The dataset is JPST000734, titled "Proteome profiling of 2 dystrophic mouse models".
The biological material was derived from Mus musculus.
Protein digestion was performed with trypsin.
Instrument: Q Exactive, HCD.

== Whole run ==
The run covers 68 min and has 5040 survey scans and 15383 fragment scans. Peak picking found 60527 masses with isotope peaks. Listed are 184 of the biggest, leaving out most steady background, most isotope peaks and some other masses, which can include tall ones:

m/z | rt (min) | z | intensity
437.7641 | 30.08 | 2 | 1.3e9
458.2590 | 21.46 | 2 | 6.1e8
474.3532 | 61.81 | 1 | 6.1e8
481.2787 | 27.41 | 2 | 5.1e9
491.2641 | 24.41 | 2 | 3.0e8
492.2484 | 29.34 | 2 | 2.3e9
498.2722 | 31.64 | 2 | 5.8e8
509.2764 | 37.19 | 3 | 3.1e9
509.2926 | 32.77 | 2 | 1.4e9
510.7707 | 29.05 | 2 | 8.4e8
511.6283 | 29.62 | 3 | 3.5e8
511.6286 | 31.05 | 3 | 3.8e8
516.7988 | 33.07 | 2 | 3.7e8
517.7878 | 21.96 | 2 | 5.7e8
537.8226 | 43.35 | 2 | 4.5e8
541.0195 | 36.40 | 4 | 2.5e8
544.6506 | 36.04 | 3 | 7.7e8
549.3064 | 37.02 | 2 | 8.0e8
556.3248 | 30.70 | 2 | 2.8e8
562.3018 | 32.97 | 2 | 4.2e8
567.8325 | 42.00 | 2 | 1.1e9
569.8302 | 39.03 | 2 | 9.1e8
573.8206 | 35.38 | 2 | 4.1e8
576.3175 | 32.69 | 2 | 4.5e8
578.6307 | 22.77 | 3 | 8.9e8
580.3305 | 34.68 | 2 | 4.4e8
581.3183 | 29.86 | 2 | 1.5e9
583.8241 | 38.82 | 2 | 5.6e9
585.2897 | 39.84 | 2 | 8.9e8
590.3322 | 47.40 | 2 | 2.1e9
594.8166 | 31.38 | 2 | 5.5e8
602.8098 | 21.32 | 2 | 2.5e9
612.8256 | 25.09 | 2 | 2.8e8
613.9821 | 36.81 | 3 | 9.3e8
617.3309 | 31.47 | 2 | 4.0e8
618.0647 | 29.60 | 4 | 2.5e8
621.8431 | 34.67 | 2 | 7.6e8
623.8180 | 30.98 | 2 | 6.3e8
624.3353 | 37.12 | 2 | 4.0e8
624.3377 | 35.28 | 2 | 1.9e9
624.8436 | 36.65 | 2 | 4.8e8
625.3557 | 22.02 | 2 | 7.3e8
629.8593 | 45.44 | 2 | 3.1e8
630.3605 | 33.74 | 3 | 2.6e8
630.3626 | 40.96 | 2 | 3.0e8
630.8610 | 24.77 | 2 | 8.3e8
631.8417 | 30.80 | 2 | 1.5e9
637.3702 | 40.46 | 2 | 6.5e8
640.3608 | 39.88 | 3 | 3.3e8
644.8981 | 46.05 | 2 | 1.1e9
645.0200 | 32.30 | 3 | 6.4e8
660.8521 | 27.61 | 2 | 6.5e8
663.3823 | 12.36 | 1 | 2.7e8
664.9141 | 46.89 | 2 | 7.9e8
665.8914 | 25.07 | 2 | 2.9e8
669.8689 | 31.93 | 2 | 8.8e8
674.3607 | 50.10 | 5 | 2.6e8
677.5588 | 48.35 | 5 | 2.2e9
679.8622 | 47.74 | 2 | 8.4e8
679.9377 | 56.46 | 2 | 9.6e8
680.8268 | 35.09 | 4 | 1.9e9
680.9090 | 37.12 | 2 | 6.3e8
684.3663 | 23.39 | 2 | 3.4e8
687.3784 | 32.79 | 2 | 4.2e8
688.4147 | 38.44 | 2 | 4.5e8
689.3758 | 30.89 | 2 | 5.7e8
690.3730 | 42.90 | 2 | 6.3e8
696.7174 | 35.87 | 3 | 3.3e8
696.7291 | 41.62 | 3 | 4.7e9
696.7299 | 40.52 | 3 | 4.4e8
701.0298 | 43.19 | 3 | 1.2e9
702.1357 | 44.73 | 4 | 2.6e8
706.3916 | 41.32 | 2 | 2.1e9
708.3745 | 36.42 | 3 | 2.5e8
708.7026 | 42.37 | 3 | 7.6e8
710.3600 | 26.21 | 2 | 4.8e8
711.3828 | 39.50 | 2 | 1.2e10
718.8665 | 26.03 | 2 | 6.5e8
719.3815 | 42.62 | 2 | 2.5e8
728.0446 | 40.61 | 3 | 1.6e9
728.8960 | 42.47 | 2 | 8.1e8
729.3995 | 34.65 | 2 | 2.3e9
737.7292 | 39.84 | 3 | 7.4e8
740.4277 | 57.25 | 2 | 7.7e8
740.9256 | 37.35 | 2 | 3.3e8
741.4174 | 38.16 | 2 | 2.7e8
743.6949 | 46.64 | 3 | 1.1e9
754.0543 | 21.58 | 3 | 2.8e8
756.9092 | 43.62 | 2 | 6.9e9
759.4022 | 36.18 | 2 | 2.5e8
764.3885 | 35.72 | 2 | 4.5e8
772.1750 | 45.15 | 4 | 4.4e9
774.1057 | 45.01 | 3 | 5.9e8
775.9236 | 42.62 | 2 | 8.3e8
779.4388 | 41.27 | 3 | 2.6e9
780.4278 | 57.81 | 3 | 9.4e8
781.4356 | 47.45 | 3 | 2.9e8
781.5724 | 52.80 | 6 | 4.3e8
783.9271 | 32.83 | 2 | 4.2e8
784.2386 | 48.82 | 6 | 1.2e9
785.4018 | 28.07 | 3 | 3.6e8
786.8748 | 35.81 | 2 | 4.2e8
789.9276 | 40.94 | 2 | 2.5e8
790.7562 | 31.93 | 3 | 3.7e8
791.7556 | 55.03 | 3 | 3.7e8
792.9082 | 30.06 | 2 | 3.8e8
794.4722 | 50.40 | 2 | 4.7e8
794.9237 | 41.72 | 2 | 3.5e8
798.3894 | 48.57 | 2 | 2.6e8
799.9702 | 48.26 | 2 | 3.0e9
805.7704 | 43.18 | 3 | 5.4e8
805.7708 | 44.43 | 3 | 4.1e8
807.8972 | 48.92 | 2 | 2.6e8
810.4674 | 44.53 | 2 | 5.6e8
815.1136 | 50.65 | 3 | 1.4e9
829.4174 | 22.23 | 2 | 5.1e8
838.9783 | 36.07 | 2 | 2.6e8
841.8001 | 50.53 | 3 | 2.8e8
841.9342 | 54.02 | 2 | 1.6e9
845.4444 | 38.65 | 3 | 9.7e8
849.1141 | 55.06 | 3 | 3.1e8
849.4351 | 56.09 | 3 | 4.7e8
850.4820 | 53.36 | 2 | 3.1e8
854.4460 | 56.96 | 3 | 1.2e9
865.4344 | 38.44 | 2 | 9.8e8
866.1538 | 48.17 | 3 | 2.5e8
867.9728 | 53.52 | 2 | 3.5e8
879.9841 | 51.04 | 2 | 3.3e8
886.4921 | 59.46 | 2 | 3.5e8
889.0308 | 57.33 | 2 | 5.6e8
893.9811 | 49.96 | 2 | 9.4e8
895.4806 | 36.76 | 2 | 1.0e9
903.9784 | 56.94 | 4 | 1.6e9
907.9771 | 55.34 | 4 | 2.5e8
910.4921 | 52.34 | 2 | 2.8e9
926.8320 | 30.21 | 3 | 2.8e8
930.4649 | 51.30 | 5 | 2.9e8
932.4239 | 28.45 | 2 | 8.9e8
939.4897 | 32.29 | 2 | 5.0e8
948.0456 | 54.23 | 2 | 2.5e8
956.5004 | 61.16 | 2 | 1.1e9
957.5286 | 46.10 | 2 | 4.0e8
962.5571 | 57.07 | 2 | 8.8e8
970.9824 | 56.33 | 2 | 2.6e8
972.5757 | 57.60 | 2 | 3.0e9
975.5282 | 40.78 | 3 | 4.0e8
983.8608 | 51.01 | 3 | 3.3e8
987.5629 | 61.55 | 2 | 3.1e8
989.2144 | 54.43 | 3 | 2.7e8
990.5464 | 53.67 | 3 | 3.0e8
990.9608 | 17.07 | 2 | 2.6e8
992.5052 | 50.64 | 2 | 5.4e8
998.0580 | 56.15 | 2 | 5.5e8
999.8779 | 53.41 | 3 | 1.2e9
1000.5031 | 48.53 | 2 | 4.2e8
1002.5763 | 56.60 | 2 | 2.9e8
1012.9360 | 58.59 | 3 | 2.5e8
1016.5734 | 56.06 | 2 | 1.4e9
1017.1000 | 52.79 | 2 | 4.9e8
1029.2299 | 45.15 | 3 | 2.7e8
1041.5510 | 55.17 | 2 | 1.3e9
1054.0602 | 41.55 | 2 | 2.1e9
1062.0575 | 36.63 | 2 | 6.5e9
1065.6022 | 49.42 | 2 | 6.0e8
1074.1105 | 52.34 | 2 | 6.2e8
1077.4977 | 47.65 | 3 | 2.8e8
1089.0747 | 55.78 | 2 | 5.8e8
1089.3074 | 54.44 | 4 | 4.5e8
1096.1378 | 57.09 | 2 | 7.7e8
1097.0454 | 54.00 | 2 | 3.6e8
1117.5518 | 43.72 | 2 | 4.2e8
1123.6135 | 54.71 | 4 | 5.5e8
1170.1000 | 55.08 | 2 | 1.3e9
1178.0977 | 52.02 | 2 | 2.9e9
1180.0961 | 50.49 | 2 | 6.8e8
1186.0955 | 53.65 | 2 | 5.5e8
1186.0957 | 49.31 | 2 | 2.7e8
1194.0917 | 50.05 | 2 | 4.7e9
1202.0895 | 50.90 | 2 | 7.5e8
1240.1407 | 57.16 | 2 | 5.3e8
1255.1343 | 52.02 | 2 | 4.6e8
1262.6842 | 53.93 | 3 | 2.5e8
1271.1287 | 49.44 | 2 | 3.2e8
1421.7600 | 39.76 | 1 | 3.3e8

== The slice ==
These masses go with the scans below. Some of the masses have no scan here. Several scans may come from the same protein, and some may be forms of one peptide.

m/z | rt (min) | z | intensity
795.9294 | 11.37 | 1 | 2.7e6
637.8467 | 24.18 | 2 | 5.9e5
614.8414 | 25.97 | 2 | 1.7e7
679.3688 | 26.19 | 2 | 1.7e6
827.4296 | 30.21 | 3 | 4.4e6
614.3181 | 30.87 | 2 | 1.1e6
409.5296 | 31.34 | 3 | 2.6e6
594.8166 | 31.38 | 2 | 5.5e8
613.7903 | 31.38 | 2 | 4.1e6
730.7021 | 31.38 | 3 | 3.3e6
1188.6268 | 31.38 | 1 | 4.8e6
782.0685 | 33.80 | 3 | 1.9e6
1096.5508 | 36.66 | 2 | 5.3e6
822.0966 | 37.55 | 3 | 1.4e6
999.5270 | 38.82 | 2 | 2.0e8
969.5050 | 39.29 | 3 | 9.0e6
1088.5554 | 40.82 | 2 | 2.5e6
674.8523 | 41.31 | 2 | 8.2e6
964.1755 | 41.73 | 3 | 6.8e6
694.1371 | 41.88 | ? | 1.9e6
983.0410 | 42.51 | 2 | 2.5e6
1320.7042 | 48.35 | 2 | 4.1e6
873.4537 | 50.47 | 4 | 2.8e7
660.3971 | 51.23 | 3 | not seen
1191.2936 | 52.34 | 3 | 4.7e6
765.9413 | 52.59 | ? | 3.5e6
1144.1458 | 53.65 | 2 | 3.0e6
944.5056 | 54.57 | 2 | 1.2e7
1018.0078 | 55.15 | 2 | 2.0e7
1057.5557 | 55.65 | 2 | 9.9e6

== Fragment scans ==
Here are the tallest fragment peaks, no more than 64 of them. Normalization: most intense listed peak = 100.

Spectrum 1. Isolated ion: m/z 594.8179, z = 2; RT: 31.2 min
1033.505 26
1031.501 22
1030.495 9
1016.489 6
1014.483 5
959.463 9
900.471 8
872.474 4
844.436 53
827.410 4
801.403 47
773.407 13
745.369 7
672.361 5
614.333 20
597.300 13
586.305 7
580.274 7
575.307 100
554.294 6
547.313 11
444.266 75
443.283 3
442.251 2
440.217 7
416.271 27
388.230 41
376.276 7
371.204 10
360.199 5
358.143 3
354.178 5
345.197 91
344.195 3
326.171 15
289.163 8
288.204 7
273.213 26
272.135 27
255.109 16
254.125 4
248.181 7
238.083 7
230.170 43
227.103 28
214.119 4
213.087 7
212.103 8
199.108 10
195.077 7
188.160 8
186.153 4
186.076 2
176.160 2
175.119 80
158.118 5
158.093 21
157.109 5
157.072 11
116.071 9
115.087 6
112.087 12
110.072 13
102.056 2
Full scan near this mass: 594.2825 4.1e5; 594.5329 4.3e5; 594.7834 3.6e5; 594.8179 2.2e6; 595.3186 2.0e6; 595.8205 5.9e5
Potential peptides:
* [TMT6plex]-DVMPEVNR	0.99
Peak annotations: 102.06 imm(E); 112.09 imm(R-NH3); 157.11 y1-H2O; 158.09 y1-NH3; 175.12 y1; 199.11 int. PE-CO; 214.12 int. VN; 227.10 int. PE; 230.17 cleaved tag; 272.14 y2-NH3; 289.16 y2; 326.17 int. PEV; 345.20 b1; 358.14 int. MPE; 371.20 y3-NH3; 388.23 y3; 416.27 a2; 440.22 int. PEVN; 444.27 b2; 547.31 a3; 575.31 b3; 586.31 p-NH3++; 597.30 y5-NH3; 672.36 b4; 745.37 y6; 773.41 a5; 801.40 b5; 827.41 y7-NH3; 844.44 y7; 872.47 a6; 900.47 b6

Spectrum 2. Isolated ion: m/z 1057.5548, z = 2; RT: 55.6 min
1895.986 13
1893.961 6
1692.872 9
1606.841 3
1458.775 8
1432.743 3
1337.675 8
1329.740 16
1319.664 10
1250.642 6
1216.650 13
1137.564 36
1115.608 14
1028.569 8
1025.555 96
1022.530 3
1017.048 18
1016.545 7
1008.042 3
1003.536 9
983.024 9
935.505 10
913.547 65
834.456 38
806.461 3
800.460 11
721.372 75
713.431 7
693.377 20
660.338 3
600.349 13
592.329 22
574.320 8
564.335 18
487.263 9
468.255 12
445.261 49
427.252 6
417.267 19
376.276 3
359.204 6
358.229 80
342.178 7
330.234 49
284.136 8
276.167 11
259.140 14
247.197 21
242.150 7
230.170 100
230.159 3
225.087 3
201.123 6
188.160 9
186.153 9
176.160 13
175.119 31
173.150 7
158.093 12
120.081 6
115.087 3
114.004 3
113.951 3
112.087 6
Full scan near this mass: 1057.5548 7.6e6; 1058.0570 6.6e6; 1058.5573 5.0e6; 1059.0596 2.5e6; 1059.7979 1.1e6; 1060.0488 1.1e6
Potential peptides:
* [TMT6plex]-QSFELTSDLSILQM[Oxidation]TR	0.99
Peak annotations: 112.09 imm(R-NH3); 120.08 imm(F); 158.09 y1-NH3; 175.12 y1; 201.12 int. LS; 230.17 cleaved tag; 242.15 int. LQ; 259.14 y2-NH3; 276.17 y2; 330.23 a1; 358.23 b1; 359.20 y3-CH4SO; 417.27 a2; 427.25 b2-H2O; 445.26 b2; 487.26 y4-CH4SO; 564.34 a3; 574.32 b3-H2O; 592.33 b3; 600.35 y5-CH4SO; 693.38 a4; 713.43 y6-CH4SO; 721.37 b4; 800.46 y7-CH4SO; 806.46 a5; 834.46 b5; 913.55 y8-CH4SO; 935.51 b6; 1022.53 b7; 1025.56 p-CH4SO++; 1028.57 y9-CH4SO; 1115.61 y10-CH4SO; 1137.56 b8; 1216.65 y11-CH4SO; 1250.64 b9; 1319.66 b10-H2O; 1329.74 y12-CH4SO; 1337.68 b10; 1432.74 b11-H2O; 1458.78 y13-CH4SO; 1692.87 y15-CH4SO

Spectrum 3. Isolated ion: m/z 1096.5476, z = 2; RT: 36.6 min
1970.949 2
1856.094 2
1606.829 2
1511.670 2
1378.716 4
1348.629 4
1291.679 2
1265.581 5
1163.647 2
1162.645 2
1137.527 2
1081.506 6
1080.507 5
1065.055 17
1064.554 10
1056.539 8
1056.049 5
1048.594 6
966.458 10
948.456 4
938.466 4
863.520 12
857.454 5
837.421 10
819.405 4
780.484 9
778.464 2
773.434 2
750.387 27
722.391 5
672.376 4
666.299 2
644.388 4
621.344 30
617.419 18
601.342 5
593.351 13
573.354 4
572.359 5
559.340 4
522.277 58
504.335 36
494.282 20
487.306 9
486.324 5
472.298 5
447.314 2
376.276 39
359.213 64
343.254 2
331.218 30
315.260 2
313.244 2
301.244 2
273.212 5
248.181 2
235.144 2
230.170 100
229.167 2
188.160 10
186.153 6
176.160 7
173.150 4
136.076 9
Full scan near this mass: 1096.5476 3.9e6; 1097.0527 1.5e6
Potential peptides:
* [TMT6plex]-EYVESENGQM[Oxidation]YIQK[TMT6plex]	0.90
Peak annotations: 136.08 imm(Y); 230.17 cleaved tag; 331.22 a1; 359.21 b1; 376.28 y1; 486.32 y2-H2O; 487.31 y2-NH3; 494.28 a2; 504.34 y2; 522.28 b2; 593.35 a3; 617.42 y3; 621.34 b3; 722.39 a4; 750.39 b4; 780.48 y4; 819.41 b5-H2O; 837.42 b5; 863.52 y5-CH4SO; 938.47 a6; 948.46 b6-H2O; 966.46 b6; 1048.59 y7-CH4SO; 1064.55 p-CH4SO++; 1065.06 p-CH4SO++ isotope; 1080.51 b7; 1081.51 b7 isotope; 1137.53 b8; 1162.65 y8-CH4SO; 1163.65 y8-CH4SO isotope; 1265.58 b9; 1291.68 y9-CH4SO; 1348.63 b10-CH4SO; 1378.72 y10-CH4SO; 1606.83 y12-CH4SO

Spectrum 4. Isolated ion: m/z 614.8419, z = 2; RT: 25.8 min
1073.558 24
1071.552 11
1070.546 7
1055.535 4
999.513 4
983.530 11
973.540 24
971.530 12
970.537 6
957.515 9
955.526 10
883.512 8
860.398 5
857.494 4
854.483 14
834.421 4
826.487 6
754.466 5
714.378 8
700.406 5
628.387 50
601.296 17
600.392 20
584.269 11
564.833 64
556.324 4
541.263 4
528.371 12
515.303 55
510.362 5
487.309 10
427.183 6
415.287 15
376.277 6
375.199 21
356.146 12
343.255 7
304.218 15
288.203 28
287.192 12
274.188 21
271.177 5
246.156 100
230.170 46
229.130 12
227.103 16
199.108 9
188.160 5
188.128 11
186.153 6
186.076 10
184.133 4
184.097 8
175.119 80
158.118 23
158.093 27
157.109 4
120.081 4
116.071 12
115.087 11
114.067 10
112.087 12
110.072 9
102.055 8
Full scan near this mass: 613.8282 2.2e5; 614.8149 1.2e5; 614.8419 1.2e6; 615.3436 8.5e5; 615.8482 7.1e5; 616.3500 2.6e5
Potential peptides:
* [TMT6plex]-GK[Succinyl]LPEEAR	0.90
Peak annotations: 102.06 imm(E); 112.09 imm(R-NH3); 157.11 y1-H2O; 158.09 y1-NH3; 175.12 y1; 199.11 int. PE-CO; 227.10 int. PE; 229.13 y2-NH3; 230.17 cleaved tag; 246.16 y2; 287.19 b1; 356.15 int. PEE; 375.20 y3; 427.18 int. PEEA; 487.31 a2; 515.30 b2; 584.27 y5-NH3; 600.39 a3; 601.30 y5; 628.39 b3; 714.38 y6; 826.49 a5; 854.48 b5; 955.53 a6; 983.53 b6

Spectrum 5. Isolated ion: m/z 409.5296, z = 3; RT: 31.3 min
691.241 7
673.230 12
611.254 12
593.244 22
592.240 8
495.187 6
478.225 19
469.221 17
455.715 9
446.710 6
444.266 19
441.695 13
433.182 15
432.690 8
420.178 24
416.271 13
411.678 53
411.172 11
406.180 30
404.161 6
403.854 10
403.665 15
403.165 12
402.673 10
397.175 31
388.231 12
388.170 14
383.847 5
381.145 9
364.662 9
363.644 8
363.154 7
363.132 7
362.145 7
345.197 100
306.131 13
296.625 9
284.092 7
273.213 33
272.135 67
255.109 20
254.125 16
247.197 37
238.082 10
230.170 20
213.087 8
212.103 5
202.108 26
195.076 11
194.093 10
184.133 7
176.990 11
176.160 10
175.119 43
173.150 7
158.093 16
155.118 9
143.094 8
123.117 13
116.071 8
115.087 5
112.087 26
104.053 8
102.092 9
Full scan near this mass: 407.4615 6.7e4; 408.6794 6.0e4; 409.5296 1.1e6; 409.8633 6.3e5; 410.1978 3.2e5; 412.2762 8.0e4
Relative to scan 1, this peptide measures about 37.95 Da heavier. Shared peaks include that scan's b1, b2, y1 and y3.
Potential peptides:
* [TMT6plex]-DVMPEVNR, carrying a calcium ion in place of two protons (+37.947 Da) at an undetermined site	0.90
Peak annotations: 104.05 imm(M); 112.09 imm(R-NH3); 158.09 y1-NH3; 175.12 y1; 230.17 cleaved tag; 272.14 y2-NH3; 345.20 b1; 388.23 y3; 403.85 p-NH3+++; 416.27 a2; 432.69 y7-H2O++; 433.18 y7-NH3++; 441.70 y7++; 444.27 b2

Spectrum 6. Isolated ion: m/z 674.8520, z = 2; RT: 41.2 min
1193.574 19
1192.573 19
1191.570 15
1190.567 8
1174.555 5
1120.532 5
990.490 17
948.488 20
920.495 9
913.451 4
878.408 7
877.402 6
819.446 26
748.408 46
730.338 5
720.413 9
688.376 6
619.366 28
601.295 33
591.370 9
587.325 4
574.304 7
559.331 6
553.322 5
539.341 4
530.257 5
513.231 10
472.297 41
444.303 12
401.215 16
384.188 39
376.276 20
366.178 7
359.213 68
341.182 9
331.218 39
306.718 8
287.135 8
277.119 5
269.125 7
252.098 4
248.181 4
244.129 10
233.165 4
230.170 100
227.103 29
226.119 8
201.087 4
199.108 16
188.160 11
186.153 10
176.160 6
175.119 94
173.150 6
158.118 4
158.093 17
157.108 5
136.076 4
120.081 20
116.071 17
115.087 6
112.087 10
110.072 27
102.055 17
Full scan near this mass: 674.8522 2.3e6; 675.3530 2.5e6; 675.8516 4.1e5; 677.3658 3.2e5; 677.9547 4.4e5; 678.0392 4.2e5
Potential peptides: no reliable match

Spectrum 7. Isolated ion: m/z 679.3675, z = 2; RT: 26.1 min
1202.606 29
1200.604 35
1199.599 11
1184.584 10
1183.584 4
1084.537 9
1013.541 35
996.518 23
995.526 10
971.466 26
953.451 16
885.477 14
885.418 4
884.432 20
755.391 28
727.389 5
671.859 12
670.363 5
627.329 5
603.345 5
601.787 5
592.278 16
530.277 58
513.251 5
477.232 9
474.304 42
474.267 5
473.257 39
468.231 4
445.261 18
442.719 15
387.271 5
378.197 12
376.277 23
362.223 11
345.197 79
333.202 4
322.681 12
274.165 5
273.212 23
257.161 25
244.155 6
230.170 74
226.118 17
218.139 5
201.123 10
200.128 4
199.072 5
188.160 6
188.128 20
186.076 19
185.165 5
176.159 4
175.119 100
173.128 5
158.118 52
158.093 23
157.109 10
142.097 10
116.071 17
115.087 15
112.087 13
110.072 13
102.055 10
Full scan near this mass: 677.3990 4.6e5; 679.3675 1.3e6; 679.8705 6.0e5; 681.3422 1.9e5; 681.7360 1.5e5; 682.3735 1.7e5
Potential peptides:
* [TMT6plex]-DQGPQESLVR	0.99
Peak annotations: 102.06 imm(E); 112.09 imm(R-NH3); 157.11 y1-H2O; 158.09 y1-NH3; 173.13 int. SL-CO; 175.12 y1; 201.12 int. SL; 226.12 int. PQ; 230.17 cleaved tag; 257.16 y2-NH3; 345.20 b1; 387.27 y3; 445.26 a2; 473.26 b2; 474.30 y4; 513.25 b3-NH3; 530.28 b3; 603.35 y5; 627.33 b4; 670.36 p-H2O++; 727.39 a5; 755.39 b5; 884.43 b6; 885.48 y8; 953.45 b7-H2O; 971.47 b7; 995.53 y9-H2O; 996.52 y9-NH3; 1013.54 y9; 1084.54 b8

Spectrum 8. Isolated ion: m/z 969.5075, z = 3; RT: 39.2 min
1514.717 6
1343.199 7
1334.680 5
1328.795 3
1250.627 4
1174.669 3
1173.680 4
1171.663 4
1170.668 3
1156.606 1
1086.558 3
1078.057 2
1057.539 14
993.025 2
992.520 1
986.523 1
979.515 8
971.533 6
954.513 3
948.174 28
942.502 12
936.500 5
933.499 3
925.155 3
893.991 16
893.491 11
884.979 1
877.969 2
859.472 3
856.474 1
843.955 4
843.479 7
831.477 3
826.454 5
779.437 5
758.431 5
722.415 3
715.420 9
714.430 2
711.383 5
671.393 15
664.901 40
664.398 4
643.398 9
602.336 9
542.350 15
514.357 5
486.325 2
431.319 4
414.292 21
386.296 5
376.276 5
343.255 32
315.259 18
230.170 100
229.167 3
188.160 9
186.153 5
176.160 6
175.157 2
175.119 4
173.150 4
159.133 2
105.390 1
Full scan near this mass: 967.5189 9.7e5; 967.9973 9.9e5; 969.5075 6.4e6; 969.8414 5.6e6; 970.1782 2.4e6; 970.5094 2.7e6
Potential peptides:
* [TMT6plex]-LAQESTM[Oxidation]DVENDK[TMT6plex]QQLD[Dehydrated]EK[TMT6plex]	0.75
* [TMT6plex]-LAQESTM[Oxidation]DVENDK[TMT6plex]QQLDE[Dehydrated]K[TMT6plex]	0.10
Peak annotations (first sequence): 230.17 cleaved tag; 315.26 a1; 343.26 b1; 376.28 y1; 386.30 a2; 414.29 b2; 486.33 int. K[TMT6plex]Q; 514.36 a3; 542.35 b3; 602.34 y3; 643.40 a4; 664.90 y7++; 671.39 b4; 715.42 y4; 722.42 y8++; 758.43 b5; 779.44 y9++; 826.45 y5-NH3; 831.48 a6; 843.48 y5; 843.96 y10++; 859.47 b6; 884.98 y11-NH3++; 893.49 y11++; 893.99 y11++ isotope; 948.17 p-CH4SO+++; 954.51 y6-NH3; 971.53 y6; 1057.54 b8-CH4SO; 1156.61 b9-CH4SO; 1328.80 y7; 1514.72 b12-CH4SO

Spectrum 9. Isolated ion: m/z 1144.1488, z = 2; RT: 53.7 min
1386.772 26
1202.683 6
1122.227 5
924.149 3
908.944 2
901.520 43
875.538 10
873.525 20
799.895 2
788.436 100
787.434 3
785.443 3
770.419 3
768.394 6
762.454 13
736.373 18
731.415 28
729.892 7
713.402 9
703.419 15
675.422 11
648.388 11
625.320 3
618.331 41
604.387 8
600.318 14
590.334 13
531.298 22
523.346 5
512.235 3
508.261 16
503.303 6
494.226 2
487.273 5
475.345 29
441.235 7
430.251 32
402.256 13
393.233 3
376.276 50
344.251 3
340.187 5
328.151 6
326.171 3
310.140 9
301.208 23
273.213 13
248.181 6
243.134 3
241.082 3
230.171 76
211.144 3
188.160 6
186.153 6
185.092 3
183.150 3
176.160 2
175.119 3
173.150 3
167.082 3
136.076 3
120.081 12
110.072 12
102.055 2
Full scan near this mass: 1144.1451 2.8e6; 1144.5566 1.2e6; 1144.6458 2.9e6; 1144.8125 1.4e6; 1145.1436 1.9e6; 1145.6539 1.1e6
Potential peptides:
* [TMT6plex]-AETSLGIPSPTEISAEVK[TMT6plex]	0.99
Peak annotations: 102.06 imm(E); 167.08 int. PS-H2O; 183.15 int. IP-CO; 185.09 int. PS; 211.14 int. IP; 230.17 cleaved tag; 243.13 int. EI; 273.21 a1; 301.21 b1; 310.14 int. PTE-H2O; 328.15 int. PTE; 376.28 y1; 402.26 a2; 430.25 b2; 441.24 int. PTEI; 475.35 y2; 503.30 a3; 512.24 int. PSPTE; 531.30 b3; 590.33 a4; 600.32 b4-H2O; 604.39 y3; 618.33 b4; 625.32 int. PSPTEI; 675.42 y4; 703.42 a5; 713.40 b5-H2O; 731.42 b5; 762.45 y5; 770.42 b6-H2O; 788.44 b6; 873.53 a7; 875.54 y6; 901.52 b7; 1202.68 y9; 1386.77 y11

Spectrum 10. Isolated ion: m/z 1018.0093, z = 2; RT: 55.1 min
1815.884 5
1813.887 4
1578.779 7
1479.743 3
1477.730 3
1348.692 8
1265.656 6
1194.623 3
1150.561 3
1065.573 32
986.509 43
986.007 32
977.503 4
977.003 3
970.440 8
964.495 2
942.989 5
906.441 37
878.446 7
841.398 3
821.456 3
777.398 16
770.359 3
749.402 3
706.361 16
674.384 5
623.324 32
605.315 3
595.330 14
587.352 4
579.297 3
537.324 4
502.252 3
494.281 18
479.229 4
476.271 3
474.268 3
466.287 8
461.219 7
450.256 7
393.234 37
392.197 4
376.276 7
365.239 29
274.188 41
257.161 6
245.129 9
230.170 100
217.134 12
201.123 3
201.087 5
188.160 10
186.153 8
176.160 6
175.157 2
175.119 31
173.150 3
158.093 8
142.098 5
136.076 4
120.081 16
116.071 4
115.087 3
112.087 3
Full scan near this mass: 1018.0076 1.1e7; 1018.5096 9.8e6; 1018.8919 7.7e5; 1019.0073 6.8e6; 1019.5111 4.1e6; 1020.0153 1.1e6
Potential peptides:
* [TMT6plex]-YTEM[Oxidation]AEPFFSLAEVR	0.99
Peak annotations: 112.09 imm(R-NH3); 120.08 imm(F); 136.08 imm(Y); 158.09 y1-NH3; 175.12 y1; 201.09 int. AE; 201.12 int. SL; 217.13 int. PF-CO; 230.17 cleaved tag; 245.13 int. PF; 257.16 y2-NH3; 274.19 y2; 365.24 a1; 392.20 int. PFF; 393.23 b1; 466.29 a2; 474.27 y4; 476.27 b2-H2O; 479.23 int. PFFS; 494.28 b2; 587.35 y5; 595.33 a3; 605.32 b3-H2O; 623.32 b3; 674.38 y6; 706.36 b4-CH4SO; 770.36 b4; 777.40 b5-CH4SO; 821.46 y7; 841.40 b5; 906.44 b6-CH4SO; 970.44 b6; 986.01 p-CH4SO++; 986.51 p-CH4SO++ isotope; 1065.57 y9; 1150.56 b8-CH4SO; 1194.62 y10; 1265.66 y11; 1348.69 y12-CH4SO; 1477.73 y13-CH4SO; 1578.78 y14-CH4SO

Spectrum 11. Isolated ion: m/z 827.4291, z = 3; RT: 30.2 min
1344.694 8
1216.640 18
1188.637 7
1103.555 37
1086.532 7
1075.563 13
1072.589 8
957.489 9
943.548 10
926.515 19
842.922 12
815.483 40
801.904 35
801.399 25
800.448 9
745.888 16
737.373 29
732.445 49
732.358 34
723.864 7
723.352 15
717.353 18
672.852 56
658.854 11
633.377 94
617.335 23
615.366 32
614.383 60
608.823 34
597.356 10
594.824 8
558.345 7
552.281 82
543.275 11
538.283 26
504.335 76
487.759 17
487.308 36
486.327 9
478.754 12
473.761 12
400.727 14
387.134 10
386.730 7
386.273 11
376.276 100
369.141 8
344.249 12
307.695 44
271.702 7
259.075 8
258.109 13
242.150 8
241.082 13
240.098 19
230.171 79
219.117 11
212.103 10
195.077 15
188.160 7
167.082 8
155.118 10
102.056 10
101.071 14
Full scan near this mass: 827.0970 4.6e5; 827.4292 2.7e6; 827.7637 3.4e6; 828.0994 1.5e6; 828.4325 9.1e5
Potential peptides:
* [TMT6plex]-RLDGESSELQEQM[Oxidation]VEQK[TMT6plex]	0.99
Peak annotations: 101.07 imm(Q); 102.06 imm(E); 230.17 cleaved tag; 240.10 int. QE-H2O; 242.15 int. LQ; 258.11 int. QE; 307.70 b3++; 376.28 y1; 386.27 b1; 400.73 b5++; 478.75 b7-H2O++; 486.33 y2-H2O; 487.31 y2-NH3; 487.76 b7++; 504.34 y2; 543.28 b8-H2O++; 552.28 b8++; 597.36 b3-NH3; 608.82 b9++; 614.38 b3; 615.37 y3-H2O; 633.38 y3; 672.85 b10++; 732.45 y4; 737.37 b11++; 800.45 b5; 801.40 b12++; 801.90 b12++ isotope; 815.48 y5-CH4SO; 943.55 y6-CH4SO; 957.49 b7-NH3; 1072.59 y7-CH4SO; 1075.56 a8; 1086.53 b8-NH3; 1103.56 b8; 1188.64 a9; 1216.64 b9; 1344.69 b10

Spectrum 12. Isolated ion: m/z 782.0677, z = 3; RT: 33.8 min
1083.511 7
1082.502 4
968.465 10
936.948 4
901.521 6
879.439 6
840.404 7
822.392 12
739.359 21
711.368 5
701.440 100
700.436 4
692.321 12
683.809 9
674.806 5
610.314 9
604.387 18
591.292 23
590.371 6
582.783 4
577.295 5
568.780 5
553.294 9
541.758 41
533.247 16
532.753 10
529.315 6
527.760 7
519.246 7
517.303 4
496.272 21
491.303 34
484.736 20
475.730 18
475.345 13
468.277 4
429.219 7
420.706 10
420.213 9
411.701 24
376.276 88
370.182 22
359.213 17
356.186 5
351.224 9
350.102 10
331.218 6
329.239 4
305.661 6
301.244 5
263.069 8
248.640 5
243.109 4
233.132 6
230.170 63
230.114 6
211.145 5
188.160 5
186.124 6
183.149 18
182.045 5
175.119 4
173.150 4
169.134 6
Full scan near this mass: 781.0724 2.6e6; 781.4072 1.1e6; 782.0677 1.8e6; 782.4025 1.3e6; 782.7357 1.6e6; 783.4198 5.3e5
Potential peptides:
* [TMT6plex]-EHGGETQNVSDM[Oxidation]IPLDK[TMT6plex]	0.99
Peak annotations: 183.15 int. IP-CO; 211.15 int. IP; 230.11 int. TQ; 230.17 cleaved tag; 243.11 int. QN; 248.64 b2++; 263.07 int. DM[Oxidation]; 305.66 b4++; 331.22 a1; 350.10 int. SDM[Oxidation]; 351.22 y4++; 359.21 b1; 370.18 b5++; 376.28 y1; 411.70 b6-H2O++; 420.71 b6++; 468.28 a2; 475.73 b7-H2O++; 484.74 b7++; 491.30 y2; 496.27 b2; 532.75 b8-H2O++; 533.25 b8-NH3++; 541.76 b8++; 553.29 b3; 582.78 b9-NH3++; 591.29 b9++; 604.39 y3; 610.31 b4; 683.81 b11-NH3++; 692.32 b11++; 701.44 y4; 711.37 a5; 739.36 b5; 840.40 b6; 968.47 b7; 1082.50 b8

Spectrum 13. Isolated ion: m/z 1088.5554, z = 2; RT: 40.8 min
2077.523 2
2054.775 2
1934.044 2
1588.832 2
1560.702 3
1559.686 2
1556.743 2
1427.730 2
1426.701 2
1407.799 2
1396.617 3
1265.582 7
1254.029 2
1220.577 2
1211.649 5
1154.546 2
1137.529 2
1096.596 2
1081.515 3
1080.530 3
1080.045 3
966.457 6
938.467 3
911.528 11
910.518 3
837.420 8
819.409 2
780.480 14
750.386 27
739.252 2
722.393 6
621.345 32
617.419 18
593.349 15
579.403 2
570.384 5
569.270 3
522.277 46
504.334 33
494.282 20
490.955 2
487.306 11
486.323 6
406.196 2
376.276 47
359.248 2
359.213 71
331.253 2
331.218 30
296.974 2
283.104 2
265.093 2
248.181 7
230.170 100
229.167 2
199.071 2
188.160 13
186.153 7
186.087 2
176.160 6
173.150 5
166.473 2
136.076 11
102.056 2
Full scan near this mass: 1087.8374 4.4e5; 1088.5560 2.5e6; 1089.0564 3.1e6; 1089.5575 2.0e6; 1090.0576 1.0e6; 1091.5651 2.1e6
Relative to scan 3, the neutral mass is about 15.98 Da lighter. Recurring here: scan 3's b5, b6, b8, b9, y1, y2, y3 and y4.
Potential peptides:
* [TMT6plex]-EYVESENGQMYIQK[TMT6plex]	0.99
Peak annotations: 102.06 imm(E); 136.08 imm(Y); 186.09 int. GQ; 230.17 cleaved tag; 331.22 a1; 359.21 b1; 359.25 y1-NH3; 376.28 y1; 486.32 y2-H2O; 487.31 y2-NH3; 494.28 a2; 504.33 y2; 522.28 b2; 593.35 a3; 617.42 y3; 621.35 b3; 722.39 a4; 750.39 b4; 780.48 y4; 819.41 b5-H2O; 837.42 b5; 911.53 y5; 938.47 a6; 966.46 b6; 1080.05 p-NH3++; 1096.60 y7; 1137.53 b8; 1265.58 b9; 1396.62 b10; 1559.69 b11; 1560.70 b11 isotope

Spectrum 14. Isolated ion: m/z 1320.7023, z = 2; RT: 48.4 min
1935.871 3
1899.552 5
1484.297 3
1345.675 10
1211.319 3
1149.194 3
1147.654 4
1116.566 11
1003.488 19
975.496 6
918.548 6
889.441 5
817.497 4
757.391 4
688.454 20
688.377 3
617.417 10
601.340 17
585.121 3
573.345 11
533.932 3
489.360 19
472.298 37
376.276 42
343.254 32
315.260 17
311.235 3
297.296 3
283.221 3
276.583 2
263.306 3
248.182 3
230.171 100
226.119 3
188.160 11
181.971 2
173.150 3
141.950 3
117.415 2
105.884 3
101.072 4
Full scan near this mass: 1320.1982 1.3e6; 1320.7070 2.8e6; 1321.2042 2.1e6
Potential peptides:
* [TMT6plex]-LEESSNNLTQFQTTEAQLK[TMT6plex] with an M+1 precursor	0.99
Peak annotations: 101.07 imm(Q); 230.17 cleaved tag; 315.26 a1; 343.25 b1; 376.28 y1; 472.30 b2; 489.36 y2; 573.35 a3; 601.34 b3; 617.42 y3; 688.38 b4; 688.45 y4; 757.39 b5-H2O; 817.50 y5; 889.44 b6; 918.55 y6; 975.50 a7; 1003.49 b7; 1116.57 b8; 1147.65 y8; 1345.68 b10

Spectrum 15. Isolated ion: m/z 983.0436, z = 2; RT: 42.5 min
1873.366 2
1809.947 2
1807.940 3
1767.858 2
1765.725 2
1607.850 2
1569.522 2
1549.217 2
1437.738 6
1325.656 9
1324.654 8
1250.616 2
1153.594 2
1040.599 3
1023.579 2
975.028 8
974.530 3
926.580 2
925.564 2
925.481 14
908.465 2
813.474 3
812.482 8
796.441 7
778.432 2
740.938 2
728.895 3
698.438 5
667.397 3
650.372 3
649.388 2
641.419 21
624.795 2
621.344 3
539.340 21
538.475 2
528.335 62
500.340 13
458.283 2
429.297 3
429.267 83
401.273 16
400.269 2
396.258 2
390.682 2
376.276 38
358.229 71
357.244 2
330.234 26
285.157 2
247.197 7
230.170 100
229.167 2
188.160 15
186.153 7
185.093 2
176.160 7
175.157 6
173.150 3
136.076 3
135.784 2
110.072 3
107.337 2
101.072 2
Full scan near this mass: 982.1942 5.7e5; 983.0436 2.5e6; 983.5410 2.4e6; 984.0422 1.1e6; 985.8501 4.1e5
Potential peptides:
* [TMT6plex]-QAVIGNLDEEQYK[TMT6plex]	0.99
Peak annotations: 101.07 imm(Q); 136.08 imm(Y); 230.17 cleaved tag; 285.16 int. IGN; 330.23 a1; 358.23 b1; 376.28 y1; 401.27 a2; 429.27 b2; 500.34 a3; 528.34 b3; 539.34 y2; 641.42 b4; 649.39 y3-H2O; 650.37 y3-NH3; 667.40 y3; 698.44 b5; 778.43 y4-H2O; 796.44 y4; 812.48 b6; 908.47 y5-NH3; 925.48 y5; 925.56 b7; 974.53 p-NH3++; 1040.60 b8; 1153.59 y7; 1250.62 y8-NH3; 1324.65 y9; 1325.66 y9 isotope; 1437.74 y10; 1607.85 y12

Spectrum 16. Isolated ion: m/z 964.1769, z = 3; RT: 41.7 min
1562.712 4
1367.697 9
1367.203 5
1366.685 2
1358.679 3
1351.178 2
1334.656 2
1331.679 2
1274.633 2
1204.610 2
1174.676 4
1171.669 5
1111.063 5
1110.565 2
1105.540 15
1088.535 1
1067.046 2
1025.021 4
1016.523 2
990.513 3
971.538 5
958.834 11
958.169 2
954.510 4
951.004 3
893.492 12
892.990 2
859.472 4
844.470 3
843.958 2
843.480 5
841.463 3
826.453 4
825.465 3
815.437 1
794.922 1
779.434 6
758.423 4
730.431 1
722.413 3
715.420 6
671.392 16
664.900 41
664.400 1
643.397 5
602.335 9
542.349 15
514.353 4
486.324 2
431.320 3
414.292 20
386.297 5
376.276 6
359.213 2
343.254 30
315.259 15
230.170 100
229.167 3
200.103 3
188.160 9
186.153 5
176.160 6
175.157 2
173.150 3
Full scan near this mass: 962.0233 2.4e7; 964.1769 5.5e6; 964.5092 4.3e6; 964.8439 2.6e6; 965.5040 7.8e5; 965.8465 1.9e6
Potential peptides:
* [TMT6plex]-LAQESTMDVENDK[TMT6plex]QQLD[Dehydrated]EK[TMT6plex]	0.75
* [TMT6plex]-LAQESTMDVENDK[TMT6plex]QQLDE[Dehydrated]K[TMT6plex]	0.10
Peak annotations (first sequence): 200.10 int. AQ; 230.17 cleaved tag; 315.26 a1; 343.25 b1; 376.28 y1; 386.30 a2; 414.29 b2; 486.32 int. K[TMT6plex]Q; 514.35 a3; 542.35 b3; 602.34 y3; 643.40 a4; 664.90 y7++; 671.39 b4; 715.42 y4; 722.41 y8++; 730.43 a5; 758.42 b5; 779.43 y9++; 825.47 y5-H2O; 826.45 y5-NH3; 841.46 b6-H2O; 843.48 y5; 843.96 y10++; 859.47 b6; 893.49 y11++; 951.00 y12++; 954.51 y6-NH3; 958.17 p-H2O+++; 971.54 y6; 990.51 b7; 1016.52 y13++; 1067.05 y14++; 1105.54 b8; 1110.57 y15++; 1111.06 y15++ isotope; 1204.61 b9; 1274.63 y18++; 1562.71 b12

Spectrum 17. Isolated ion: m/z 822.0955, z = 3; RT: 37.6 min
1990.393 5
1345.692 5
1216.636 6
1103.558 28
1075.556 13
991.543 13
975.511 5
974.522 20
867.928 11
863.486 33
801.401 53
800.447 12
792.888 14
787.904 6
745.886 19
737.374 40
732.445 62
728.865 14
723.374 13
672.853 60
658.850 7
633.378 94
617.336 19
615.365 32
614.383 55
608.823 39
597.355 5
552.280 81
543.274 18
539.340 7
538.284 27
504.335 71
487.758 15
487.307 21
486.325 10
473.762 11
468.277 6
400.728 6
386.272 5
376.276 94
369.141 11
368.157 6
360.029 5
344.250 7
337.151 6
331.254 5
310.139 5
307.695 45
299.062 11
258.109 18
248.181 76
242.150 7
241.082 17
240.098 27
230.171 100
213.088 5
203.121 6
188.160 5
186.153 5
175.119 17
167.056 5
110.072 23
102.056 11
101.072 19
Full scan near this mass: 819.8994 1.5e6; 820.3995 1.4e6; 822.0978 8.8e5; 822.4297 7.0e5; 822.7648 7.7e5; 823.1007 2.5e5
Relative to scan 11, the neutral mass is about 16.00 Da lighter. Shared peaks include scan 11's b9++, b10++, b11++, b12++, y1, y2, y3 and y4.
Potential peptides:
* [TMT6plex]-RLDGESSELQEQMVEQK[TMT6plex]	0.99
Peak annotations: 101.07 imm(Q); 102.06 imm(E); 230.17 cleaved tag; 240.10 int. QE-H2O; 242.15 int. LQ; 258.11 int. QE; 307.70 b3++; 376.28 y1; 386.27 b1; 400.73 b5++; 486.33 y2-H2O; 487.31 y2-NH3; 487.76 b7++; 504.34 y2; 543.27 b8-H2O++; 552.28 b8++; 597.36 b3-NH3; 608.82 b9++; 614.38 b3; 615.37 y3-H2O; 633.38 y3; 672.85 b10++; 728.87 b11-NH3++; 732.45 y4; 737.37 b11++; 745.89 y10++; 792.89 b12-NH3++; 800.45 b5; 801.40 b12++; 863.49 y5; 991.54 y6; 1075.56 a8; 1103.56 b8; 1216.64 b9

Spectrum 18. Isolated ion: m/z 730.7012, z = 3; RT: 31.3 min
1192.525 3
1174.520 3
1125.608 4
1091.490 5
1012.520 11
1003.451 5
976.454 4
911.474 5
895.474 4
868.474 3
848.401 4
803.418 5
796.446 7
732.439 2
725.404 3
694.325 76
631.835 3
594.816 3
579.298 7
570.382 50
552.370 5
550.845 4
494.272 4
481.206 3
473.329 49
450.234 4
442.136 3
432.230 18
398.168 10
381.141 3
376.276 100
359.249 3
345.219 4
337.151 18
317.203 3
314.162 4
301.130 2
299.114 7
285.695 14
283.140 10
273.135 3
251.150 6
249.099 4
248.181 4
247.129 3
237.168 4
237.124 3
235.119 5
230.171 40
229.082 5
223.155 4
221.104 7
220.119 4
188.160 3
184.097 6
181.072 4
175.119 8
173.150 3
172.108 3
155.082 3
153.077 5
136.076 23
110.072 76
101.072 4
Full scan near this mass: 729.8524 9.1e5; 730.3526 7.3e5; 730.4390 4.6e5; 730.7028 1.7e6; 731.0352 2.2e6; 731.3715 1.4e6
Potential peptides:
* [TMT6plex]-SDFDPGQDTYQHPPK[TMT6plex]	0.99
Peak annotations: 101.07 imm(Q); 110.07 imm(H); 136.08 imm(Y); 155.08 int. PG; 230.17 cleaved tag; 235.12 int. HP; 237.17 y2++; 283.14 int. PGQ; 285.70 y3++; 317.20 b1; 359.25 y1-NH3; 376.28 y1; 398.17 int. DPGQ; 432.23 b2; 473.33 y2; 552.37 y3-H2O; 570.38 y3; 579.30 b3; 694.33 b4; 848.40 b6; 976.45 b7; 1091.49 b8; 1174.52 b9-H2O; 1192.53 b9

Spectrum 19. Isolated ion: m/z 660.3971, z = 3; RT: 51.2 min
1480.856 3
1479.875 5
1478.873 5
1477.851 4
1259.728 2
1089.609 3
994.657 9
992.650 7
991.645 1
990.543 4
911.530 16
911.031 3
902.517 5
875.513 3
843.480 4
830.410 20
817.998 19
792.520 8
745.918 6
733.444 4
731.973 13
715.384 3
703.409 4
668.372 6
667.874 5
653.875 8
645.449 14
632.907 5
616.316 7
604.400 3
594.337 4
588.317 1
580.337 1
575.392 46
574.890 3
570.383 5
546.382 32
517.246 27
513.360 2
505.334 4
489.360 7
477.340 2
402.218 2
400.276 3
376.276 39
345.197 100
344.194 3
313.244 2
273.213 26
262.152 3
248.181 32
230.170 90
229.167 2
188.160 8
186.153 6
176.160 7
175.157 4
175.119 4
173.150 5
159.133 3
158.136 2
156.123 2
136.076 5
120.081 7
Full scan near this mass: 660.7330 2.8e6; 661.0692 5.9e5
Potential peptides:
* [TMT6plex]-N[Deamidated]GDVVDK[TMT6plex]FVGIK[TMT6plex]	0.99
Peak annotations: 120.08 imm(F); 230.17 cleaved tag; 345.20 b1; 376.28 y1; 402.22 b2; 477.34 int. K[TMT6plex]F-CO; 489.36 y2; 505.33 int. K[TMT6plex]F; 517.25 b3; 546.38 y3; 575.39 y6++; 588.32 a4; 594.34 b7++; 604.40 int. K[TMT6plex]FV; 616.32 b4; 632.91 y7++; 645.45 y4; 667.87 b8++; 668.37 b8++ isotope; 715.38 b5; 731.97 y9++; 745.92 b10++; 792.52 y5; 818.00 y11++; 830.41 b6

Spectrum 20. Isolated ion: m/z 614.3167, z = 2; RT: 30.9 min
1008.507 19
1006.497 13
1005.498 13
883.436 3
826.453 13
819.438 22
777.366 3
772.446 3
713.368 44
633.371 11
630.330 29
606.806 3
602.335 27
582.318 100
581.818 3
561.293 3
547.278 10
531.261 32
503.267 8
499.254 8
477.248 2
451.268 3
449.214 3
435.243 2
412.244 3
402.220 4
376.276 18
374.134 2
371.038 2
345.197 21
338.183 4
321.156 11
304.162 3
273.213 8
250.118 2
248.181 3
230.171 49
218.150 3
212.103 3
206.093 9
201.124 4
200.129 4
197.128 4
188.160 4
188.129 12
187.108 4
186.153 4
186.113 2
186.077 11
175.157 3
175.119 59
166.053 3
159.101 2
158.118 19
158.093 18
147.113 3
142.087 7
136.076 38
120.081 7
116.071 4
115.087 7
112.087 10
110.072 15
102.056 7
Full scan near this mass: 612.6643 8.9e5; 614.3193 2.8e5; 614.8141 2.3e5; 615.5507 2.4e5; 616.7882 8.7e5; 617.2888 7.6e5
Potential peptides:
* [TMT6plex]-DGEVM[Oxidation]LYR	0.99
Peak annotations: 102.06 imm(E); 112.09 imm(R-NH3); 136.08 imm(Y); 158.09 y1-NH3; 175.12 y1; 230.17 cleaved tag; 321.16 y2-NH3; 338.18 y2; 345.20 b1; 402.22 b2; 451.27 y3; 503.27 a3; 531.26 b3; 582.32 p-CH4SO++; 602.34 a4; 630.33 b4; 633.37 y5-CH4SO; 713.37 b5-CH4SO; 777.37 b5; 819.44 y7-CH4SO; 826.45 b6-CH4SO; 883.44 y7

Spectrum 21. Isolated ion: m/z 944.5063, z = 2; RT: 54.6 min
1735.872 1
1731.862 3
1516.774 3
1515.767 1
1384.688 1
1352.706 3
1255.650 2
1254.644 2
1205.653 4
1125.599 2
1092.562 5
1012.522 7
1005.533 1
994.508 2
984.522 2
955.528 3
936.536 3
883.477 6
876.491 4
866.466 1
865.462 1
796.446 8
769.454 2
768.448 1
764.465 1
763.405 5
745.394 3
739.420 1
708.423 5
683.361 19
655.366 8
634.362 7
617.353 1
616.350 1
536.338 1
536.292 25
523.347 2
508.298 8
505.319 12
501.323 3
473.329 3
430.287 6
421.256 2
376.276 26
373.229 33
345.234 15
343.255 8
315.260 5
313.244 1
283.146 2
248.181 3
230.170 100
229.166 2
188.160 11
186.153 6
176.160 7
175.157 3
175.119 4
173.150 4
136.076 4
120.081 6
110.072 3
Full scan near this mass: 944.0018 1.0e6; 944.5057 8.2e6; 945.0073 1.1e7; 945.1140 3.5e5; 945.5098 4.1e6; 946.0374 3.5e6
Potential peptides:
* [TMT6plex]-E[Methyl]YFLSEIEEEK[TMT6plex]	0.90
Peak annotations: 120.08 imm(F); 136.08 imm(Y); 230.17 cleaved tag; 345.23 a1; 373.23 b1; 376.28 y1; 505.32 y2; 508.30 a2; 536.29 b2; 616.35 y3-H2O; 634.36 y3; 655.37 a3; 683.36 b3; 745.39 y4-H2O; 763.41 y4; 768.45 a4; 796.45 b4; 865.46 b5-H2O; 866.47 b5-H2O isotope; 876.49 y5; 883.48 b5; 984.52 a6; 994.51 b6-H2O; 1005.53 y6; 1012.52 b6; 1092.56 y7; 1125.60 b7; 1205.65 y8; 1254.64 b8; 1255.65 b8 isotope; 1352.71 y9; 1515.77 y10

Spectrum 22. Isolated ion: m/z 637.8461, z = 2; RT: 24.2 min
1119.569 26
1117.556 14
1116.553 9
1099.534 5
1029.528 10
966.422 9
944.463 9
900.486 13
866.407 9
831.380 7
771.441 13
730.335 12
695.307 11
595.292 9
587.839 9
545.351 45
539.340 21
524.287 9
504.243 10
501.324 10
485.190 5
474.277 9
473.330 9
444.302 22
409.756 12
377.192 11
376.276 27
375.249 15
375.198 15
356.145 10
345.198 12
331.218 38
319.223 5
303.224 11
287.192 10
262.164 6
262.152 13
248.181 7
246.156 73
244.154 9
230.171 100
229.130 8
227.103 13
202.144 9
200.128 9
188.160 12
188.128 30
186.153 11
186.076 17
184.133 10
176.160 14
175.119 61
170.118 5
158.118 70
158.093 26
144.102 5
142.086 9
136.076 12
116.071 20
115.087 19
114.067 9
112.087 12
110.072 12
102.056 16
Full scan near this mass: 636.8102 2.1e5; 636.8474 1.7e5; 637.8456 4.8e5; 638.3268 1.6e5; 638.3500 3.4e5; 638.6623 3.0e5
Potential peptides:
* [TMT6plex]-TLTPEEEAR	0.99
Peak annotations: 102.06 imm(E); 112.09 imm(R-NH3); 158.09 y1-NH3; 175.12 y1; 229.13 y2-NH3; 230.17 cleaved tag; 246.16 y2; 303.22 a1; 331.22 b1; 356.15 int. PEE; 375.20 y3; 444.30 b2; 485.19 int. PEEE; 504.24 y4; 545.35 b3; 730.34 y6; 771.44 b5; 831.38 y7; 900.49 b6; 944.46 y8; 1029.53 b7

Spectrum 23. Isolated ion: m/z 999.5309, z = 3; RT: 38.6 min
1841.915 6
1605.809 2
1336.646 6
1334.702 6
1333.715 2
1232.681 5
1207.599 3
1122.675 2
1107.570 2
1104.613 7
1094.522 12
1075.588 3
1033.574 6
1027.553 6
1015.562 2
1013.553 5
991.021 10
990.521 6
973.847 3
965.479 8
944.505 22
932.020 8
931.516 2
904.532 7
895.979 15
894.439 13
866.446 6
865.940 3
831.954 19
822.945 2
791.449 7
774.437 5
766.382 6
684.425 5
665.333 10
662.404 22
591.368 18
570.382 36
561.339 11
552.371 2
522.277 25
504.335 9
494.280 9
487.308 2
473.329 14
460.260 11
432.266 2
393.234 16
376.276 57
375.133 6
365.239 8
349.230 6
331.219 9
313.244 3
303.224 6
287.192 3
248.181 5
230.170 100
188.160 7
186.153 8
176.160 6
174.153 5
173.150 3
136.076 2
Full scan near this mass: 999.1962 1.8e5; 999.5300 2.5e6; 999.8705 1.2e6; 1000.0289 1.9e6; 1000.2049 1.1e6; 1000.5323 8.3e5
Potential peptides:
* [TMT6plex]-TEGGTTVTVK[TMT6plex]DDQVYPM[Dioxidation]NPPK[TMT6plex]	0.90
Peak annotations: 136.08 imm(Y); 230.17 cleaved tag; 303.22 a1; 331.22 b1; 375.13 int. PM[Dioxidation]N; 376.28 y1; 432.27 a2; 460.26 b2; 473.33 y2; 552.37 y3-H2O; 570.38 y3; 684.43 y4; 774.44 b11++; 822.95 b12-H2O++; 831.95 b12++; 895.98 b13++; 944.51 y6; 1075.59 b9; 1107.57 y7; 1334.70 y9

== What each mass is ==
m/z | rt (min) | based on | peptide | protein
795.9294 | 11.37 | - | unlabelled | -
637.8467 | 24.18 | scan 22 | [TMT6plex]-TLTPEEEAR | Ldha
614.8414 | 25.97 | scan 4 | [TMT6plex]-GK[Succinyl]LPEEAR | Gpi
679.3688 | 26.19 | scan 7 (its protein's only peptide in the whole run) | [TMT6plex]-DQGPQESLVR | Ppl (rests on one peptide)
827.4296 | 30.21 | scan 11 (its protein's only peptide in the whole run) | [TMT6plex]-RLDGESSELQEQM[Oxidation]VEQK[TMT6plex] | Myh14 (rests on one peptide)
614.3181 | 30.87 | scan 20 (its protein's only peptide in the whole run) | [TMT6plex]-DGEVM[Oxidation]LYR | Wdr6 (rests on one peptide)
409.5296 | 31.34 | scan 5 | [TMT6plex]-DVMPEVNR, carrying a calcium ion in place of two protons (+37.947 Da) at an undetermined site | Gpi
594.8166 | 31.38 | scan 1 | [TMT6plex]-DVMPEVNR | Gpi
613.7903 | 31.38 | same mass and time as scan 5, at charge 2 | [TMT6plex]-DVMPEVNR, carrying a calcium ion in place of two protons (+37.947 Da) at an undetermined site | Gpi
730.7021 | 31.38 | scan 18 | [TMT6plex]-SDFDPGQDTYQHPPK[TMT6plex] | Aco2
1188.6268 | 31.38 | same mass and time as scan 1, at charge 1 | [TMT6plex]-DVMPEVNR | Gpi
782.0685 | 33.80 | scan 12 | [TMT6plex]-EHGGETQNVSDM[Oxidation]IPLDK[TMT6plex] | Dst
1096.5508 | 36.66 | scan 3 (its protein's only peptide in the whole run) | [TMT6plex]-EYVESENGQM[Oxidation]YIQK[TMT6plex] | Prkcq (rests on one peptide)
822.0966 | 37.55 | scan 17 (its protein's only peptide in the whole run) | [TMT6plex]-RLDGESSELQEQMVEQK[TMT6plex] | Myh14 (rests on one peptide)
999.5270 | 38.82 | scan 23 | [TMT6plex]-TEGGTTVTVK[TMT6plex]DDQVYPM[Dioxidation]NPPK[TMT6plex] | Myh1
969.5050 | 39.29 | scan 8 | [TMT6plex]-LAQESTM[Oxidation]DVENDK[TMT6plex]QQLD[Dehydrated]EK[TMT6plex] (site uncertain) | Myh1
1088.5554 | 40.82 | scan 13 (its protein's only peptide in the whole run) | [TMT6plex]-EYVESENGQMYIQK[TMT6plex] | Prkcq (rests on one peptide)
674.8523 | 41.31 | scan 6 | unlabelled | -
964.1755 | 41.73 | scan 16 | [TMT6plex]-LAQESTMDVENDK[TMT6plex]QQLD[Dehydrated]EK[TMT6plex] (site uncertain) | Myh1
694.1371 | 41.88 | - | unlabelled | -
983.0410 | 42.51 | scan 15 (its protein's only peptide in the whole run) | [TMT6plex]-QAVIGNLDEEQYK[TMT6plex] | Kiaa0513 (rests on one peptide)
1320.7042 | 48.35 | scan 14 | [TMT6plex]-LEESSNNLTQFQTTEAQLK[TMT6plex] with an M+1 precursor | Dst
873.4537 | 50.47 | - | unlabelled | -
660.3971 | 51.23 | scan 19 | [TMT6plex]-N[Deamidated]GDVVDK[TMT6plex]FVGIK[TMT6plex] | Txn2
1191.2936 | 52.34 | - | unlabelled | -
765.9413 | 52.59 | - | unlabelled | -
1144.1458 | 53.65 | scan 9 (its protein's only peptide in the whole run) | [TMT6plex]-AETSLGIPSPTEISAEVK[TMT6plex] | Fam114a2 (rests on one peptide)
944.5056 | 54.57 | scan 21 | [TMT6plex]-E[Methyl]YFLSEIEEEK[TMT6plex] | Klhl41
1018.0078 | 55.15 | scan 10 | [TMT6plex]-YTEM[Oxidation]AEPFFSLAEVR | Myorg
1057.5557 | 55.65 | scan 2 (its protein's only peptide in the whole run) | [TMT6plex]-QSFELTSDLSILQM[Oxidation]TR | Slmap (rests on one peptide)

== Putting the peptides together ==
- Scans 1, 4 and 5: 2 peptides of Glucose-6-phosphate isomerase (Gpi, P06745). These scans cover residues 117-124 and 439-446 of its 558 residues.
- Scans 8, 16 and 23: 2 peptides of Myosin-1 (Myh1, Q5SX40). These scans cover residues 64-84 and 1068-1086 of its 1942 residues.
- Scans 12 and 14: 2 peptides of Dystonin (Dst, Q91ZU6). These scans cover residues 2610-2626 and 4551-4569 of its 7393 residues.